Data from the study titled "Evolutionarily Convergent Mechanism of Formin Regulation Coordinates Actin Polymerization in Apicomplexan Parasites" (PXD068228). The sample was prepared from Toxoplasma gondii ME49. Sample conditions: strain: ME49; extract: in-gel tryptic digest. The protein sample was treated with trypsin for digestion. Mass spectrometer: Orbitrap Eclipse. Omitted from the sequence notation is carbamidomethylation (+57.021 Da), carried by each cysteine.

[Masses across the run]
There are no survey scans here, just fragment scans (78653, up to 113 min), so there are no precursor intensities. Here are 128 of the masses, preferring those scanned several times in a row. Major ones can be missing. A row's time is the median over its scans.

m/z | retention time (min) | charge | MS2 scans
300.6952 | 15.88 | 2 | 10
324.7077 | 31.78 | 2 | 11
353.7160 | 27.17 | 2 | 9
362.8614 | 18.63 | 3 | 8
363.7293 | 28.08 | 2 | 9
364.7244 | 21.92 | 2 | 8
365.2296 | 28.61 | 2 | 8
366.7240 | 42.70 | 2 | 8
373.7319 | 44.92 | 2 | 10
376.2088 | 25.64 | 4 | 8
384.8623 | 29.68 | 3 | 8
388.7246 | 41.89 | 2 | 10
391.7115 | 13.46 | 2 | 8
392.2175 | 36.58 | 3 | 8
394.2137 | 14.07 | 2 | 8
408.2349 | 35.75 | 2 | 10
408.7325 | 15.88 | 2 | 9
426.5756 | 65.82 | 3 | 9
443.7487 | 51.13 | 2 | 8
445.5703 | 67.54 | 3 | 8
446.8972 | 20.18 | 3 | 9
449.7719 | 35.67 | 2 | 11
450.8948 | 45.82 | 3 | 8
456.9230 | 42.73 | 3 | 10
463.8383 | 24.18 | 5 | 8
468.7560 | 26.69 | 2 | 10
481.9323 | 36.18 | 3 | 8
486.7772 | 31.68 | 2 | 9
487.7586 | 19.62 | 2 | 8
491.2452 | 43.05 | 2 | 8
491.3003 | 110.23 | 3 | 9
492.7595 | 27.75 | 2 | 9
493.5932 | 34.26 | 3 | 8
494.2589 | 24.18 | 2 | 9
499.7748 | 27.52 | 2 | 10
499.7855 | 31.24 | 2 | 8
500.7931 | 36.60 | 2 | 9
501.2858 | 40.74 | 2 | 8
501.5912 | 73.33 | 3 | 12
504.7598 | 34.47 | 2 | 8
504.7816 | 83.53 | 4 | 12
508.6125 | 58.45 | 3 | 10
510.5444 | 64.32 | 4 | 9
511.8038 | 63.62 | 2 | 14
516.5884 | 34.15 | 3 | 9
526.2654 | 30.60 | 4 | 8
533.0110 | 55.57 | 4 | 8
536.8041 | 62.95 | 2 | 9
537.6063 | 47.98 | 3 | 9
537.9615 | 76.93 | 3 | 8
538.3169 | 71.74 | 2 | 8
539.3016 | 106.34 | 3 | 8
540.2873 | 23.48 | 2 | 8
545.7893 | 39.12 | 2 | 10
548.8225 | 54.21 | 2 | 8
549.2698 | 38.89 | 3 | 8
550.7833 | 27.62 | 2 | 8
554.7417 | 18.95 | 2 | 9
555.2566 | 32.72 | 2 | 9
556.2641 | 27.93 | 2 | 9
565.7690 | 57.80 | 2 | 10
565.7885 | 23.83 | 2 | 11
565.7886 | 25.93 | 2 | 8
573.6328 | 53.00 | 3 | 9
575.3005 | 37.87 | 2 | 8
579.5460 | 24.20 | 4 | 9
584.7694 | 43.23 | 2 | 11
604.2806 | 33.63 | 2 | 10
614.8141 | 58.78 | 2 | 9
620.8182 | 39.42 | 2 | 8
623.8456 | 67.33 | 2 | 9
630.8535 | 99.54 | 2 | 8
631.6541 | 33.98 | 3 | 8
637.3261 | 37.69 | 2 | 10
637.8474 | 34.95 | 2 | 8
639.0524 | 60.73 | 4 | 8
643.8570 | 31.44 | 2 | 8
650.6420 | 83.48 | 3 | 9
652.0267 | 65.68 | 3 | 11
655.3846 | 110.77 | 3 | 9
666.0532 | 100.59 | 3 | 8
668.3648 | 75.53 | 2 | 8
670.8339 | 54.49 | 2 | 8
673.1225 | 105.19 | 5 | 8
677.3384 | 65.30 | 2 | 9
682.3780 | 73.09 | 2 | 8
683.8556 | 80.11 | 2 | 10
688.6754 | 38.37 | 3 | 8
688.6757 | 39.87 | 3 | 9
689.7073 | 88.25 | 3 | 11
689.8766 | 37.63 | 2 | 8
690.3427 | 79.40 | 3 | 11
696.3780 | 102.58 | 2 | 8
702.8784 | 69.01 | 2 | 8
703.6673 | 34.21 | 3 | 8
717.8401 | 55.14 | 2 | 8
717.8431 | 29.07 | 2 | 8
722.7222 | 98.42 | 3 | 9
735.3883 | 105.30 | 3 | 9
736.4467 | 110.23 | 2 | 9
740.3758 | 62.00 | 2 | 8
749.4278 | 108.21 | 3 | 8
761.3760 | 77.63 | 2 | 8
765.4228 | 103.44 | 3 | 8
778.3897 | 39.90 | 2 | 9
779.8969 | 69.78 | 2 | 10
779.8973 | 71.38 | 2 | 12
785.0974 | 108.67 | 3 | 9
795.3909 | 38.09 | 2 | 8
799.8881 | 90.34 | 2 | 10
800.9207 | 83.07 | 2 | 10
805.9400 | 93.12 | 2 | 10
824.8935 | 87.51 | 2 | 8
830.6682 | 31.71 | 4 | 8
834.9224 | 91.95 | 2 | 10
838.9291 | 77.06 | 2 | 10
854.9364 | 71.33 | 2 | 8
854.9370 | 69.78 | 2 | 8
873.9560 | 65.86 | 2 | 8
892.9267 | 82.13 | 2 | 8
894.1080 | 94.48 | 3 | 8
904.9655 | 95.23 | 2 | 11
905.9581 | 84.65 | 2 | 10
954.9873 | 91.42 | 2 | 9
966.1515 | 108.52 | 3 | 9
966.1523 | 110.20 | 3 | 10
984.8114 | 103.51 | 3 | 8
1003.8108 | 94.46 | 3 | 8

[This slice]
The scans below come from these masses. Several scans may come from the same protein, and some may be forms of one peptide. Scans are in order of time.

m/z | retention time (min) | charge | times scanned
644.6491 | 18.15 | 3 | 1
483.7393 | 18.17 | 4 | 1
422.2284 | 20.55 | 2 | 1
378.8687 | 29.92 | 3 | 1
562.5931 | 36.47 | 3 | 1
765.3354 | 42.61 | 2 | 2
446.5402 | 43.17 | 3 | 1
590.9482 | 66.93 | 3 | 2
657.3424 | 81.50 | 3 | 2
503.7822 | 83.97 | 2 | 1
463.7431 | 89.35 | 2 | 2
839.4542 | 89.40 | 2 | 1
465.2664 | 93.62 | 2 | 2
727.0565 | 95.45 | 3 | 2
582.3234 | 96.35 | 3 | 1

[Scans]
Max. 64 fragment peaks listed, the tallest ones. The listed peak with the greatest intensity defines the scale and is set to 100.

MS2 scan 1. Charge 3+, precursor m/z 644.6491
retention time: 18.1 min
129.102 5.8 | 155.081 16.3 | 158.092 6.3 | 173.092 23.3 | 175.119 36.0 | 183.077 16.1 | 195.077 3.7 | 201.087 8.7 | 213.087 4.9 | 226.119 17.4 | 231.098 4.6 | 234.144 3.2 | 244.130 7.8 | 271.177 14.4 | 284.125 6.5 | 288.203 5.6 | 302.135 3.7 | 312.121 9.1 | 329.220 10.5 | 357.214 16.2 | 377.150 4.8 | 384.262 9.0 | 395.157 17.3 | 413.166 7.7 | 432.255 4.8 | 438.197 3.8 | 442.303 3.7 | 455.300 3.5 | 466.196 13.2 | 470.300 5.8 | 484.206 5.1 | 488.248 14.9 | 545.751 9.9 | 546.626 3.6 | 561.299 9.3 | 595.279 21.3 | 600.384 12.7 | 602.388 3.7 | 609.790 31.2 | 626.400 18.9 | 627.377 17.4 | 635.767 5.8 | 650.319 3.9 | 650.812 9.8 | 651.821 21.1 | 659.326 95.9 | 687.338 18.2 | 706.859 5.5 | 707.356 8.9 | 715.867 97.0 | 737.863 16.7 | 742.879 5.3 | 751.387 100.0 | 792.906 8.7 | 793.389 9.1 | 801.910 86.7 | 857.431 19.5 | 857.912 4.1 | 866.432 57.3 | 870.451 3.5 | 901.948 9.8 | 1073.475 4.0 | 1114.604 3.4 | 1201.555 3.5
Call: EAETAIVQDREEEREK - confident, 99%
Source protein: MIF4G-like type 2 domain-containing protein (TGME49_249610, S8G0Q1)
Interpreted peaks: y1-H2O (129.102); a2 (173.092); b2-H2O (183.077); b2 (201.087); internal ET-H2O (213.087); internal ET (231.098); a3 (302.135); b3-H2O (312.121); b4-H2O (413.166); y3 (432.255); b5-H2O (484.206); y7²⁺ (488.248); y4 (561.299); y9²⁺ (609.790); y10-H2O²⁺ (650.319); y10-NH3²⁺ (650.812); y10²⁺ (659.326); y11-H2O²⁺ (706.859); y11-NH3²⁺ (707.356); y11²⁺ (715.867); y12-NH3²⁺ (742.879); y12²⁺ (751.387); y13-H2O²⁺ (792.906); y13-NH3²⁺ (793.389); y13²⁺ (801.910); y14-H2O²⁺ (857.431); y14-NH3²⁺ (857.912); y14²⁺ (866.432); y15²⁺ (901.948); y9-NH3 (1201.555)

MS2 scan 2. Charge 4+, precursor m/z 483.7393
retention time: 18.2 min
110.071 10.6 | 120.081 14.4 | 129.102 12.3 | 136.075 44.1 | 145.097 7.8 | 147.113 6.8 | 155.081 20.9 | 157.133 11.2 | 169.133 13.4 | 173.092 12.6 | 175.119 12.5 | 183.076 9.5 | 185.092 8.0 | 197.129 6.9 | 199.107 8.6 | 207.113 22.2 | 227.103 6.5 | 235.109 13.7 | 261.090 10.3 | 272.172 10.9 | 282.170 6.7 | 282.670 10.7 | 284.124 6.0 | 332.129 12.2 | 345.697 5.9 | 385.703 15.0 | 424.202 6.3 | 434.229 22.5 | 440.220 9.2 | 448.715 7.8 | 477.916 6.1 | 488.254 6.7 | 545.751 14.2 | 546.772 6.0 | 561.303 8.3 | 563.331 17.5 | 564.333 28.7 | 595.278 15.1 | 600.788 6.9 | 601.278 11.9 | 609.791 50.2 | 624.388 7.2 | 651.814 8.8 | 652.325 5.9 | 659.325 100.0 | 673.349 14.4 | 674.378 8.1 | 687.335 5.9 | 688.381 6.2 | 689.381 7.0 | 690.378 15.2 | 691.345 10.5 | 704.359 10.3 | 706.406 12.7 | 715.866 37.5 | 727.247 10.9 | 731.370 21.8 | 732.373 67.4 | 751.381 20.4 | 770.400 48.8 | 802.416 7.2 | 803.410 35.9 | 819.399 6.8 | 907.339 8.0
The same neutral mass as scan 1, in a different charge state and at about the same time. The peaks in common include that scan's y4, y7²⁺, y9²⁺, y10²⁺, y11²⁺ and y12²⁺.
Call: EAETAIVQDREEEREK - confident, 99%
Source protein: MIF4G-like type 2 domain-containing protein (TGME49_249610, S8G0Q1)
Interpreted peaks: y1-H2O (129.102); y1 (147.113); a2 (173.092); b2-H2O (183.076); y7²⁺ (488.254); y8²⁺ (545.751); y4 (561.303); y9-H2O²⁺ (600.788); y9-NH3²⁺ (601.278); y9²⁺ (609.791); y10²⁺ (659.325); y11²⁺ (715.866); y12²⁺ (751.381); y6 (819.399)

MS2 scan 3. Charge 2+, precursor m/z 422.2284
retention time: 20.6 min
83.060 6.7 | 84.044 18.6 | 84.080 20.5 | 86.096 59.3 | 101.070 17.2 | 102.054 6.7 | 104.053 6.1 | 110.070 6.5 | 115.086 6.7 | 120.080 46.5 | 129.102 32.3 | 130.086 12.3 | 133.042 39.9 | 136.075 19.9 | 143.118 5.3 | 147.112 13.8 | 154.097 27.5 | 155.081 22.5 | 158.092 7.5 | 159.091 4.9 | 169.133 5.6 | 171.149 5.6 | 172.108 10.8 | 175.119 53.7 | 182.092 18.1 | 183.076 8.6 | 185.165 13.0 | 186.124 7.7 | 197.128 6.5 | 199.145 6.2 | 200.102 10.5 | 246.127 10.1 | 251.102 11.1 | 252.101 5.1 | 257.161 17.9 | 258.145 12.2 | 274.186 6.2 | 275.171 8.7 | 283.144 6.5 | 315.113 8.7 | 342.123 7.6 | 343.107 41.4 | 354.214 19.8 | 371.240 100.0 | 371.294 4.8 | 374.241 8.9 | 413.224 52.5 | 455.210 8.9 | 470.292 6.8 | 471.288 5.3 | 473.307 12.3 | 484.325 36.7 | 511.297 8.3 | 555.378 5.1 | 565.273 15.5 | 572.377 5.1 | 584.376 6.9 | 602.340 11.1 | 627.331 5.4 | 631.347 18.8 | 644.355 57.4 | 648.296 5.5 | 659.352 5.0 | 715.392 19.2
Call: QACLPVR - confident, 99%
Source protein: MIF4G-like type 2 domain-containing protein (TGME49_249610, S8G0Q1)
Interpreted peaks: Imm-Q-NH3 (84.044); Imm-L/I (86.096); a1 (101.070); Imm-C(cam) (133.042); y1-NH3 (158.092); internal PV-CO (169.133); a2 (172.108); y1 (175.119); b2-H2O (182.092); b2-NH3 (183.076); internal PV (197.128); b2 (200.102); y2-NH3 (257.161); y2 (274.186); b3-H2O (342.123); b3-NH3 (343.107); y3-NH3 (354.214); y3 (371.240); precursor-H2O²⁺ (413.224); b4-H2O (455.210); y4 (484.325); y5-NH3 (627.331); y5 (644.355); y6 (715.392)

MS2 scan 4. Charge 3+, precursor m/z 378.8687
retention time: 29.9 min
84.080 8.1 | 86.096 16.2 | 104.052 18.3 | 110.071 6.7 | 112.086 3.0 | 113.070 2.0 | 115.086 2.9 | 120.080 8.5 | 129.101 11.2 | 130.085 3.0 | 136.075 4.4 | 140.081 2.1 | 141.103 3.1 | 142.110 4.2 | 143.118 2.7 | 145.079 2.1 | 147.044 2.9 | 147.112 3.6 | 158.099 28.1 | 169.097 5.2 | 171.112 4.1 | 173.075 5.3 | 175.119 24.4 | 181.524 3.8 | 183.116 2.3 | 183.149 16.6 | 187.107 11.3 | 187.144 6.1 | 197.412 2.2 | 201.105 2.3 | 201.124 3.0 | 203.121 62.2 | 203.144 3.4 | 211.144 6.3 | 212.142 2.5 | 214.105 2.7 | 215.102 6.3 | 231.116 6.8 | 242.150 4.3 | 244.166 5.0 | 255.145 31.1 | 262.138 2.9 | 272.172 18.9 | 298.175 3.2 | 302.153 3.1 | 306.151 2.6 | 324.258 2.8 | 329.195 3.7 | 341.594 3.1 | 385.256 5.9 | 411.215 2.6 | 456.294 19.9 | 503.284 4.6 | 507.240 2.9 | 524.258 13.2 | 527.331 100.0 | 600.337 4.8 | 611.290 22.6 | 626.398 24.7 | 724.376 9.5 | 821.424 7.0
Call: VDVPLSPHDR - confident, 99%
Source protein: MIF4G-like type 2 domain-containing protein (TGME49_249610, S8G0Q1)
Interpreted peaks: Imm-L/I (86.096); Imm-H (110.071); Imm-R-NH3 (112.086); y1 (175.119); a2 (187.107); y3²⁺ (214.105); b2 (215.102); internal PLS (298.175); y5²⁺ (306.151); y7²⁺ (411.215); y4 (524.258); y5 (611.290); y6 (724.376); y7 (821.424)
Likely also present: MVAAIPR (2+), giving b2 (231.116); y2 (272.172); b3 (302.153); y3 (385.256); y4 (456.294); y5 (527.331); y6 (626.398)

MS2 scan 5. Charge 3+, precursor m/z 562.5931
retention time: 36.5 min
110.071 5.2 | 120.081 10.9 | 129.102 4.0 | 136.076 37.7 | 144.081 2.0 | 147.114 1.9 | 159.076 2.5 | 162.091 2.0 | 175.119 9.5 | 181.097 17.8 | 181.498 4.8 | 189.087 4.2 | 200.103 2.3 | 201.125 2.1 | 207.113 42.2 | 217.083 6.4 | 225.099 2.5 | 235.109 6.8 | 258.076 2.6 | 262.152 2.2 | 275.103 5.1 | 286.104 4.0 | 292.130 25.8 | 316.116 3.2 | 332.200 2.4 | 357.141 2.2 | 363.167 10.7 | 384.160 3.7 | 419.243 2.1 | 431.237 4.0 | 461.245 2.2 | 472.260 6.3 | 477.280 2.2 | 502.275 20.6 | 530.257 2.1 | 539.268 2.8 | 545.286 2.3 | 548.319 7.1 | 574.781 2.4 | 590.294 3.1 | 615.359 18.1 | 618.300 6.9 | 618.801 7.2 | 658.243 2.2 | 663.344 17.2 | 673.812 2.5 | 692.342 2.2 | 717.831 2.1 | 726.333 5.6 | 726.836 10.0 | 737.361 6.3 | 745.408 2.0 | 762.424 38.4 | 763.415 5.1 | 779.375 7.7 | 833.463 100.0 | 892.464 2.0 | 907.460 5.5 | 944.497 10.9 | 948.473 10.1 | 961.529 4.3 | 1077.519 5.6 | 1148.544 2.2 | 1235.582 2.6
Call: SFSESAEDAVDASSKR - confident, 99%
Source protein: MIF4G-like type 2 domain-containing protein (TGME49_249610, S8G0Q1)
Interpreted peaks: Imm-F (120.081); internal SA (159.076); y1 (175.119); internal SE-CO (189.087); a2 (207.113); internal SE (217.083); b2 (235.109); internal AED (316.116); y4 (477.280); y10-H2O²⁺ (530.257); y10²⁺ (539.268); y5 (548.319); y11²⁺ (574.781); y12²⁺ (618.300); y12²⁺ M+1 (618.801); y6 (663.344); y13-H2O²⁺ (673.812); y14-NH3²⁺ (717.831); y14²⁺ (726.333); y7 (762.424); y8 (833.463); y9 (948.473); y10 (1077.519); y11 (1148.544); y12 (1235.582)
Likely also present: YQAFLAQQR (2+), giving b2 (292.130); b3 (363.167); y3 (431.237); y4 (502.275); y5 (615.359); y8 (961.529)

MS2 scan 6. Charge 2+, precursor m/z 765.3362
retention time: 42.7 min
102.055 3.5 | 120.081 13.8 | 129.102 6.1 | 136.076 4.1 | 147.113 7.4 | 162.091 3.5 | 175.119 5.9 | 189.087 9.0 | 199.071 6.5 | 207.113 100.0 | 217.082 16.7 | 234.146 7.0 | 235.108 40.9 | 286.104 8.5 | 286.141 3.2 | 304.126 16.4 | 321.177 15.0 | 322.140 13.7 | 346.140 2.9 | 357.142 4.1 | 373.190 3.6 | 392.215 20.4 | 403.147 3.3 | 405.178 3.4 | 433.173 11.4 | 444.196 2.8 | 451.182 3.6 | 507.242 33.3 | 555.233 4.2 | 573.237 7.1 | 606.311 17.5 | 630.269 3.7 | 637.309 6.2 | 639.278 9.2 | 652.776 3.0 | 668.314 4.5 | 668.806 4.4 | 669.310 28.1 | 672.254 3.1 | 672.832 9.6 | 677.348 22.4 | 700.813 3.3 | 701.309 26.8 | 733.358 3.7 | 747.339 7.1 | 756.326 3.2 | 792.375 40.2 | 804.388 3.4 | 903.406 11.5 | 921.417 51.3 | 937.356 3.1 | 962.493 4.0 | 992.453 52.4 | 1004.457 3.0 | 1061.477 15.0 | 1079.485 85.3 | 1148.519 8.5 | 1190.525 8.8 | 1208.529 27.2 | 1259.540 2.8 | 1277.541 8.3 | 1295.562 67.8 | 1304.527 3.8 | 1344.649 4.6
Relative to scan 5, this peptide measures about 156.10 Da lighter. The peaks in common include that scan's b2. Shifted by that mass: that scan's y4 to 321.177 (y3 here), y5 to 392.215 (y4 here), y6 to 507.242 (y5 here), y7 to 606.311 (y6 here), y8 to 677.348 (y7 here).
Call: SFSESAEDAVDASSK - confident, 99%
Source protein: MIF4G-like type 2 domain-containing protein (TGME49_249610, S8G0Q1)
Interpreted peaks: Imm-E (102.055); Imm-F (120.081); y1-H2O (129.102); y1 (147.113); internal SE-CO (189.087); internal SE-H2O (199.071); a2 (207.113); internal SE (217.082); y2 (234.146); b2 (235.108); internal DAV (286.141); b3-H2O (304.126); y3 (321.177); b3 (322.140); y4 (392.215); internal SAED (403.147); b4-H2O (433.173); b4 (451.182); y5 (507.242); y6 (606.311); y13-H2O²⁺ (639.278); y7 (677.348); precursor-H2O²⁺ (756.326); y8 (792.375); y9-H2O (903.406); y9 (921.417); y10 (992.453); y11-H2O (1061.477); y11 (1079.485); y12-H2O (1190.525); y12 (1208.529); y13-H2O (1277.541); y13 (1295.562)

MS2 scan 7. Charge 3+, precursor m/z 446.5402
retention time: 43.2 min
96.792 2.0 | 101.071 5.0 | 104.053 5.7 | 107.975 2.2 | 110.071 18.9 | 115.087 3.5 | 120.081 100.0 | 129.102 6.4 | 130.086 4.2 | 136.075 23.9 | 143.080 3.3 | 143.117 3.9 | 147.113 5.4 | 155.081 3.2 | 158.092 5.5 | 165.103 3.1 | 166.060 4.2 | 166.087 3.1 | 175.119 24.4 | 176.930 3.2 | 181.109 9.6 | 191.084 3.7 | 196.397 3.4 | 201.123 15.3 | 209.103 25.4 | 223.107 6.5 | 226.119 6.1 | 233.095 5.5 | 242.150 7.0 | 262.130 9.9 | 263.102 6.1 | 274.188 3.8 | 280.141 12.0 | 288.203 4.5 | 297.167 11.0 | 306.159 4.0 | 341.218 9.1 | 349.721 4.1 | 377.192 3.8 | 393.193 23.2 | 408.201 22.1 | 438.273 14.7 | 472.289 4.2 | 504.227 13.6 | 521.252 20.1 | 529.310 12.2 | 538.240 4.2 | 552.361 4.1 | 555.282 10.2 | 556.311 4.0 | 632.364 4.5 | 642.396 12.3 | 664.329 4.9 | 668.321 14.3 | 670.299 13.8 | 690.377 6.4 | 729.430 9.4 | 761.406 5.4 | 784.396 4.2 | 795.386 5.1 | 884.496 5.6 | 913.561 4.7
Call: HAAQFDFQSMR - confident, 99%
Source protein: MIF4G-like type 2 domain-containing protein (TGME49_249610, S8G0Q1)
Interpreted peaks: Imm-Q (101.071); Imm-M (104.053); Imm-H (110.071); internal AA-CO (115.087); Imm-F (120.081); internal AA (143.080); y1-NH3 (158.092); y1 (175.119); a2 (181.109); b2 (209.103); b3-H2O (262.130); internal FD (263.102); b3 (280.141); y2 (306.159); y3 (393.193); b4 (408.201); y4-NH3 (504.227); y4 (521.252); b5-NH3 (538.240); y5 (668.321); b6 (670.299)

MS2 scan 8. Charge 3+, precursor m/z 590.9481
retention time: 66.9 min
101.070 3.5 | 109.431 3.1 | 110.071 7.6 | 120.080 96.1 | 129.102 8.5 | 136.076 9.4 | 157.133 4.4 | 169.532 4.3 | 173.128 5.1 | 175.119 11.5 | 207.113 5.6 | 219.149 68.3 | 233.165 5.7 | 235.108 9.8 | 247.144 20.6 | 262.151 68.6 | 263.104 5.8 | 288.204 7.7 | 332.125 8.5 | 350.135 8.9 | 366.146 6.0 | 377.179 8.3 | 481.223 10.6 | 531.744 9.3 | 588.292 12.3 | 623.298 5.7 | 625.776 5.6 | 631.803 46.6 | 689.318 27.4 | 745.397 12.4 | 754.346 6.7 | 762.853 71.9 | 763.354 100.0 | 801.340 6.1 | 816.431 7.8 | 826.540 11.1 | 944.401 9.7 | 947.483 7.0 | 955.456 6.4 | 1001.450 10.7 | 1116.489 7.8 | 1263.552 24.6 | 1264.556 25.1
Call: FVFDSLTPTDRDDSR - confident, 99%
Source protein: MIF4G-like type 2 domain-containing protein (TGME49_249610, S8G0Q1)
Interpreted peaks: Imm-F (120.080); y1 (175.119); a2 (219.149); internal FD-CO (235.108); b2 (247.144); y2 (262.151); internal FD (263.104); internal FDS-H2O (332.125); internal FDS (350.135); y3 (377.179); y8²⁺ (481.223); y9²⁺ (531.744); y10²⁺ (588.292); y11-NH3²⁺ (623.298); y11²⁺ (631.803); y12²⁺ (689.318); y13-NH3²⁺ (754.346); y13²⁺ (762.853); y13²⁺ M+1 (763.354); y8-NH3 (944.401)

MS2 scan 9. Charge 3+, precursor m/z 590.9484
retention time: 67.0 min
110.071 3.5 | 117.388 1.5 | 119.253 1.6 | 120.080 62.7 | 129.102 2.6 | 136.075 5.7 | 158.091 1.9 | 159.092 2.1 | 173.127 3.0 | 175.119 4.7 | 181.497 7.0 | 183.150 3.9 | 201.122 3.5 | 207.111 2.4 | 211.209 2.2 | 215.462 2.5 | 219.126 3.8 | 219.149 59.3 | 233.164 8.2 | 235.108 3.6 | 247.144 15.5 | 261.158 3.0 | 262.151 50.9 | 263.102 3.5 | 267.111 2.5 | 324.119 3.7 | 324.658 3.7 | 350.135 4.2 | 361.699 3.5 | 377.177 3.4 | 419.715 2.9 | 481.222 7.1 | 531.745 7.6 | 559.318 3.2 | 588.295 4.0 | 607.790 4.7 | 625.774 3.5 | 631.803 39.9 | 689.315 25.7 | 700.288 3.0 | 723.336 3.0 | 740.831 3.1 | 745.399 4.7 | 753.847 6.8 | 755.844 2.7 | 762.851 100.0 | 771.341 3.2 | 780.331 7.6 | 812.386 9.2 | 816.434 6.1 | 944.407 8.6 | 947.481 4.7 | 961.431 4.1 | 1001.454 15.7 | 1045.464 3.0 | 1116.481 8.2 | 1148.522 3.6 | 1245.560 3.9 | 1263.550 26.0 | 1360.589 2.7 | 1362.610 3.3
Same precursor as scan 8 and at about the same time. Shared peaks include that scan's y2, y3, y8²⁺, y9²⁺, y10²⁺, y11²⁺, y12²⁺ and y13²⁺.
Call: FVFDSLTPTDRDDSR - confident, 99%
Source protein: MIF4G-like type 2 domain-containing protein (TGME49_249610, S8G0Q1)
Interpreted peaks: Imm-F (120.080); y1-NH3 (158.091); internal SL-CO (173.127); y1 (175.119); internal SL (201.122); a2 (219.149); internal FD-CO (235.108); b2 (247.144); y2 (262.151); internal FD (263.102); y5²⁺ (324.658); internal FDS (350.135); y3 (377.177); y8²⁺ (481.222); y9²⁺ (531.745); y10²⁺ (588.295); y11²⁺ (631.803); y12²⁺ (689.315); internal PTDRDD (700.288); y13-H2O²⁺ (753.847); y13²⁺ (762.851); y14²⁺ (812.386); y8-NH3 (944.407); y8 (961.431); y9-NH3 (1045.464); y11-NH3 (1245.560); y12-NH3 (1360.589)

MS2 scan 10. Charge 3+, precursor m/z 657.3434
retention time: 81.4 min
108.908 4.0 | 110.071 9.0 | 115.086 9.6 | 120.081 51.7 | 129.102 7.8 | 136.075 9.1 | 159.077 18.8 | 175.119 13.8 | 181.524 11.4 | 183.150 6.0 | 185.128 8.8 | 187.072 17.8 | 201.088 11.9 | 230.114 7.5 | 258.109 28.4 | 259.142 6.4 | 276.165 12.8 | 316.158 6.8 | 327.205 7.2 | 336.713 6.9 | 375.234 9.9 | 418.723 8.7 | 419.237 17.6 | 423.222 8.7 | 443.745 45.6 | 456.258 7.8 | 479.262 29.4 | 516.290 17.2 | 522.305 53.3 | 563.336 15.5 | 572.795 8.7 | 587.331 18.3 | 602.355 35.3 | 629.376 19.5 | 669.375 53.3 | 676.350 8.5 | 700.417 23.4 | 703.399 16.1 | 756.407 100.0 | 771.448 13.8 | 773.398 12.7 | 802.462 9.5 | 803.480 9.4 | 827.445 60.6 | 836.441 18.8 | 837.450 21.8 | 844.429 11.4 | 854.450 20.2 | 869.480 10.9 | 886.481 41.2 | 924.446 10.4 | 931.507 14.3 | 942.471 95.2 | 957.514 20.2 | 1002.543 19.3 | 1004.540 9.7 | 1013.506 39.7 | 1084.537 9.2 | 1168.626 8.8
Call: LPHAPLAADAADASFFVTR - confident, 99%
Source protein: MIF4G-like type 2 domain-containing protein (TGME49_249610, S8G0Q1)
Interpreted peaks: Imm-H (110.071); Imm-F (120.081); internal AS (159.077); y1 (175.119); a2 (183.150); internal LA (185.128); internal AD (187.072); internal AAD (258.109); y2-NH3 (259.142); y2 (276.165); y3 (375.234); b4 (419.237); b9²⁺ (443.745); b10²⁺ (479.262); b5 (516.290); y4 (522.305); internal PHAPLA (587.331); b6 (629.376); y5 (669.375); b7 (700.417); y6 (756.407); b8 (771.448); y7 (827.445); b9 (886.481); y8-H2O (924.446); y8 (942.471); b10 (957.514); y9 (1013.506); y10 (1084.537)

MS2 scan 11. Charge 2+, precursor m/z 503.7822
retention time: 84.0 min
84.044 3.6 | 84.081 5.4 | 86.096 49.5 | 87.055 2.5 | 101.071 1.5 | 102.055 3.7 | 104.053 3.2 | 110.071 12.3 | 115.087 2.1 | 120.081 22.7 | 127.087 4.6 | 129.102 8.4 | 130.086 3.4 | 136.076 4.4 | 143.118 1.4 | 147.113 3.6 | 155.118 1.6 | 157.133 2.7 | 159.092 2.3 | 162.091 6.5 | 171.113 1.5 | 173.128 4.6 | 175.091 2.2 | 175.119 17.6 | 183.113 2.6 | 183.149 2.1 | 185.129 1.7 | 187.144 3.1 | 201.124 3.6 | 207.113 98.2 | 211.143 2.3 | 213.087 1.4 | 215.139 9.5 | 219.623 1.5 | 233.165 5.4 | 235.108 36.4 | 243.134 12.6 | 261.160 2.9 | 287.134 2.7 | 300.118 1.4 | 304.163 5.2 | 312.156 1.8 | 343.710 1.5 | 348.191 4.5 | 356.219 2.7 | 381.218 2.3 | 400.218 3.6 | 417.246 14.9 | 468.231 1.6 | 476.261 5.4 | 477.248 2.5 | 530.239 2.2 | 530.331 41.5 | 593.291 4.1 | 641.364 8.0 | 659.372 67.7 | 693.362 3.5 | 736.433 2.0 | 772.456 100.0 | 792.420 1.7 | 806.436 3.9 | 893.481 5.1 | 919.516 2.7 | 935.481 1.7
Call: SFLEILER - confident, 99%
Source protein: Uncharacterized protein (TGME49_267090, S8GGK0)
Interpreted peaks: Imm-E-H2O (84.044); Imm-L/I (86.096); Imm-E (102.055); Imm-F (120.081); y1 (175.119); a2 (207.113); internal LE-CO (215.139); internal FL-CO (233.165); b2 (235.108); internal LE (243.134); internal FL (261.160); y2-NH3 (287.134); y2 (304.163); b3 (348.191); internal LEI (356.219); y3-NH3 (400.218); y3 (417.246); y4 (530.331); y5-H2O (641.364); y5 (659.372); y6 (772.456)

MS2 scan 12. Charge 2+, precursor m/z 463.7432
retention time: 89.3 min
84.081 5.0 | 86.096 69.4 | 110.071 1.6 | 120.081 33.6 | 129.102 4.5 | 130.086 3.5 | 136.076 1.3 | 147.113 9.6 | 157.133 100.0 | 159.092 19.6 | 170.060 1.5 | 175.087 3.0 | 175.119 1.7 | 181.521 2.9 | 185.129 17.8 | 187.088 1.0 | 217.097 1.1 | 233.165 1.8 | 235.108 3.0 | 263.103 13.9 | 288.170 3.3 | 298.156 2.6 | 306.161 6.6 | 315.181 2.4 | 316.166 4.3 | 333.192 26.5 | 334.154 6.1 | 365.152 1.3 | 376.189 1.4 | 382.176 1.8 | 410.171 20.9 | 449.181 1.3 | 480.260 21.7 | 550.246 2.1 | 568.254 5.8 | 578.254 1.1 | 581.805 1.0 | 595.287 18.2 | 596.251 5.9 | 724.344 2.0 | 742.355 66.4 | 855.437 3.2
Call: AIFDFWK - confident, 99%
Source protein: MIF4G-like type 2 domain-containing protein (TGME49_249610, S8G0Q1)
Interpreted peaks: Imm-K-NH3 (84.081); Imm-L/I (86.096); Imm-F (120.081); y1-H2O (129.102); y1-NH3 (130.086); y1 (147.113); a2 (157.133); Imm-W (159.092); b2 (185.129); internal FD-CO (235.108); internal FD (263.103); internal FW-CO (306.161); y2-H2O (315.181); y2-NH3 (316.166); y2 (333.192); internal FW (334.154); internal IFD (376.189); internal FDF (410.171); internal DFW (449.181); y3 (480.260); y4 (595.287); internal FDFW (596.251); y5-H2O (724.344); y5 (742.355); y6 (855.437)

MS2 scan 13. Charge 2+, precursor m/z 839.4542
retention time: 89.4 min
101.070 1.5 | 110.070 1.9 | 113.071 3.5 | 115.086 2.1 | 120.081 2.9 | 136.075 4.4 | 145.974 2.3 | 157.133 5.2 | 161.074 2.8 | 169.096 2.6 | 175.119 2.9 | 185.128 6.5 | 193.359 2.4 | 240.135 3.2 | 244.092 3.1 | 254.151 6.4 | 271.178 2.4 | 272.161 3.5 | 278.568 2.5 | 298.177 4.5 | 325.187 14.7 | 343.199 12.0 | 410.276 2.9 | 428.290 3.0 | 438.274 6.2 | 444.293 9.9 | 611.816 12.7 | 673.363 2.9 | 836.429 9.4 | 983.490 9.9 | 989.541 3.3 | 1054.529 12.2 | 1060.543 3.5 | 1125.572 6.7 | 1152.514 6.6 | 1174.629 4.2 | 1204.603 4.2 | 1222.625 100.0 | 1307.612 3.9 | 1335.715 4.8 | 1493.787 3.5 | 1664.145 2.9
Call: ALGTLPAAFYNDGVLR - confident, 99%
Source protein: Uncharacterized protein (TGME49_267090, S8GGK0)
Interpreted peaks: Imm-F (120.081); Imm-Y (136.075); a2 (157.133); internal PA (169.096); y1 (175.119); b2 (185.128); internal PAA (240.135); internal LGT-H2O (254.151); y2-NH3 (271.178); internal LGT (272.161); b4-H2O (325.187); b4 (343.199); b5-H2O (438.274); y4 (444.293); y11²⁺ (611.816); y6 (673.363); y7 (836.429); y8 (983.490); y9 (1054.529); y10 (1125.572); y11-H2O (1204.603); y11 (1222.625); y12 (1335.715); y14 (1493.787)

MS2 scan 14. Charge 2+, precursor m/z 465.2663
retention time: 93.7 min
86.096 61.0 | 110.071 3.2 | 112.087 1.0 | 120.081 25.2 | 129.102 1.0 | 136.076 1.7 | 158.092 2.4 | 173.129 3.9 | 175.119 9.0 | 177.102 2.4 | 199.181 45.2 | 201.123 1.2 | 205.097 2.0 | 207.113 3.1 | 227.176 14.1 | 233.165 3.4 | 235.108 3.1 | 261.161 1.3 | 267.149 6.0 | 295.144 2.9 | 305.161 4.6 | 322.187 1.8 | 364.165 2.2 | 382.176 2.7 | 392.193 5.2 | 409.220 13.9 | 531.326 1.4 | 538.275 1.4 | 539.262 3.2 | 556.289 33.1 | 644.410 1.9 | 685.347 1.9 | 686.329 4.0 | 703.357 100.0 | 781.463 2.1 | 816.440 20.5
Call: LLFFSFR - confident, 99%
Source protein: MIF4G-like type 2 domain-containing protein (TGME49_249610, S8G0Q1)
Interpreted peaks: Imm-L/I (86.096); Imm-R-NH3 (112.087); Imm-F (120.081); y1-NH3 (158.092); y1 (175.119); a2 (199.181); internal FS-CO (207.113); b2 (227.176); internal LF-CO (233.165); internal FS (235.108); internal LF (261.161); internal FF-CO (267.149); internal FF (295.144); y2-NH3 (305.161); y2 (322.187); internal FFS-H2O (364.165); internal FFS (382.176); y3-NH3 (392.193); y3 (409.220); y4-H2O (538.275); y4-NH3 (539.262); y4 (556.289); y5-H2O (685.347); y5-NH3 (686.329); y5 (703.357); y6 (816.440)

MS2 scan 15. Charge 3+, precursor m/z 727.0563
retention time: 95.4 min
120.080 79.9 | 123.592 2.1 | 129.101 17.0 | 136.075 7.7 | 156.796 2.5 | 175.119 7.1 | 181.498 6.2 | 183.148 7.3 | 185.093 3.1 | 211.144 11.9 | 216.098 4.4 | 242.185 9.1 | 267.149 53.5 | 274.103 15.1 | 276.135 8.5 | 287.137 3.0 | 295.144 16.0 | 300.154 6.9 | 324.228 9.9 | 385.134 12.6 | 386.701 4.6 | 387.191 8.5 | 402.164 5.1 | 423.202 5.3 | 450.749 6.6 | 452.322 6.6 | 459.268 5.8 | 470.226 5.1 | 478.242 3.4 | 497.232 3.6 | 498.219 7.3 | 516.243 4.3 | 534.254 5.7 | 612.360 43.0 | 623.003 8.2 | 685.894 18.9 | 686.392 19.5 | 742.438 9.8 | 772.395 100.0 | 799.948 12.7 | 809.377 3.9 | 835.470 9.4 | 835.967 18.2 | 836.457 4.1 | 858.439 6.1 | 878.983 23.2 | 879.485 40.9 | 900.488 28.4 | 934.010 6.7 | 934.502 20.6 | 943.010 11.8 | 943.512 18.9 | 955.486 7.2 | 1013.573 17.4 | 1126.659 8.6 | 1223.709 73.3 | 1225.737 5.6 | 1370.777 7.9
Call: FFQSADLFPLLKPSEAAAAR - confident, 99%
Source protein: MIF4G-like type 2 domain-containing protein (TGME49_249610, S8G0Q1)
Interpreted peaks: Imm-F (120.080); y1 (175.119); internal PL-CO (183.148); internal PS (185.093); internal PL (211.144); internal QS (216.098); internal LK (242.185); a2 (267.149); internal SAD (274.103); internal FQ (276.135); internal QSA (287.137); b2 (295.144); internal ADL (300.154); internal PLL (324.228); y8²⁺ (386.701); internal QSAD (402.164); b3 (423.202); y9²⁺ (450.749); internal PLLK (452.322); y5 (459.268); y12²⁺ (612.360); y13²⁺ (685.894); y13²⁺ M+1 (686.392); y14²⁺ (742.438); y8 (772.395); y15²⁺ (799.948); b7 (809.377); y16²⁺ (835.470); y16²⁺ M+1 (835.967); y17²⁺ (878.983); y17²⁺ M+1 (879.485); y9 (900.488); y18-H2O²⁺ (934.010); y18-NH3²⁺ (934.502); y18²⁺ (943.010); y18²⁺ M+1 (943.512); y10 (1013.573); y11 (1126.659); y12 (1223.709); y13 (1370.777)

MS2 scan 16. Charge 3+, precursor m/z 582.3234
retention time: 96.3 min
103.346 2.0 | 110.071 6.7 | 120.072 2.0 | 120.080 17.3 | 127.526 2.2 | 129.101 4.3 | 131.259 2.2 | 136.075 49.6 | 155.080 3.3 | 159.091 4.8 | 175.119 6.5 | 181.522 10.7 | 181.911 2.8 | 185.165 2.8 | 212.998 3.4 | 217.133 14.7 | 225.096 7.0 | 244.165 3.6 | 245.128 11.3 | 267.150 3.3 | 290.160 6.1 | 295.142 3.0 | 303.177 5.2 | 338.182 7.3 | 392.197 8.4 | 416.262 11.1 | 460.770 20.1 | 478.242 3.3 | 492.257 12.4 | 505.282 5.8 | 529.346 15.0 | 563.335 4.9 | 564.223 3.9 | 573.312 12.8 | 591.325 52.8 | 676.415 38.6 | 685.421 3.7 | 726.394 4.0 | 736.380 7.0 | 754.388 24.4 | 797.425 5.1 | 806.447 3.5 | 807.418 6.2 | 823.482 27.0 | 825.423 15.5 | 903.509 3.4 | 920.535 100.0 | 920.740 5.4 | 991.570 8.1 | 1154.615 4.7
Call: HSLPGVYAPFFLLQR - confident, 99%
Source protein: Uncharacterized protein (TGME49_267090, S8GGK0)
Interpreted peaks: Imm-H (110.071); Imm-F (120.080); Imm-Y (136.075); internal PG (155.080); y1 (175.119); internal PF-CO (217.133); b2 (225.096); internal PF (245.128); internal FF-CO (267.150); internal FF (295.142); y2 (303.177); b3 (338.182); internal PFF (392.197); y3 (416.262); y7²⁺ (460.770); b5 (492.257); internal PFFL (505.282); y4 (529.346); b6-H2O (573.312); b6 (591.325); y5 (676.415); a7 (726.394); b7-H2O (736.380); b7 (754.388); a8 (797.425); b8-H2O (807.418); y6 (823.482); b8 (825.423); y7-NH3 (903.509); y7 (920.535); y8 (991.570)

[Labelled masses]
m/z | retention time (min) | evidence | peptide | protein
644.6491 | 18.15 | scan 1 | EAETAIVQDREEEREK | MIF4G-like type 2 domain-containing protein (S8G0Q1)
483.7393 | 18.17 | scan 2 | EAETAIVQDREEEREK | MIF4G-like type 2 domain-containing protein (S8G0Q1)
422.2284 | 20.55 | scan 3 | QACLPVR | MIF4G-like type 2 domain-containing protein (S8G0Q1)
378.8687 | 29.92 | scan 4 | VDVPLSPHDR | MIF4G-like type 2 domain-containing protein (S8G0Q1)
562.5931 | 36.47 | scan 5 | SFSESAEDAVDASSKR | MIF4G-like type 2 domain-containing protein (S8G0Q1)
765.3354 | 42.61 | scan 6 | SFSESAEDAVDASSK | MIF4G-like type 2 domain-containing protein (S8G0Q1)
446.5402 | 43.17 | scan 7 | HAAQFDFQSMR | MIF4G-like type 2 domain-containing protein (S8G0Q1)
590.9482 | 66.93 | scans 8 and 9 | FVFDSLTPTDRDDSR | MIF4G-like type 2 domain-containing protein (S8G0Q1)
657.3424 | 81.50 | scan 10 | LPHAPLAADAADASFFVTR | MIF4G-like type 2 domain-containing protein (S8G0Q1)
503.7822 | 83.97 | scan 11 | SFLEILER | Uncharacterized protein (S8GGK0)
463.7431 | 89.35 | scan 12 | AIFDFWK | MIF4G-like type 2 domain-containing protein (S8G0Q1)
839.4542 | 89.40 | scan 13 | ALGTLPAAFYNDGVLR | Uncharacterized protein (S8GGK0)
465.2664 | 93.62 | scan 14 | LLFFSFR | MIF4G-like type 2 domain-containing protein (S8G0Q1)
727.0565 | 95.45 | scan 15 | FFQSADLFPLLKPSEAAAAR | MIF4G-like type 2 domain-containing protein (S8G0Q1)
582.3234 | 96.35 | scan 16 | HSLPGVYAPFFLLQR | Uncharacterized protein (S8GGK0)

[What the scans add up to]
- Scans 1, 2, 3, 4, 5, 6, 7, 8, 9, 10, 12, 14 and 15: 11 peptides of MIF4G-like type 2 domain-containing protein (TGME49_249610, S8G0Q1). These scans cover residues 175-190, 398-404, 451-470, 507-516, 566-584, 610-620, 737-743, 844-859, 993-999 and 1026-1040 of its 1201 residues.
- Scans 11, 13 and 16: 3 peptides of Uncharacterized protein (TGME49_267090, S8GGK0). These scans cover residues 135-150, 242-256 and 275-282 of its 561 residues.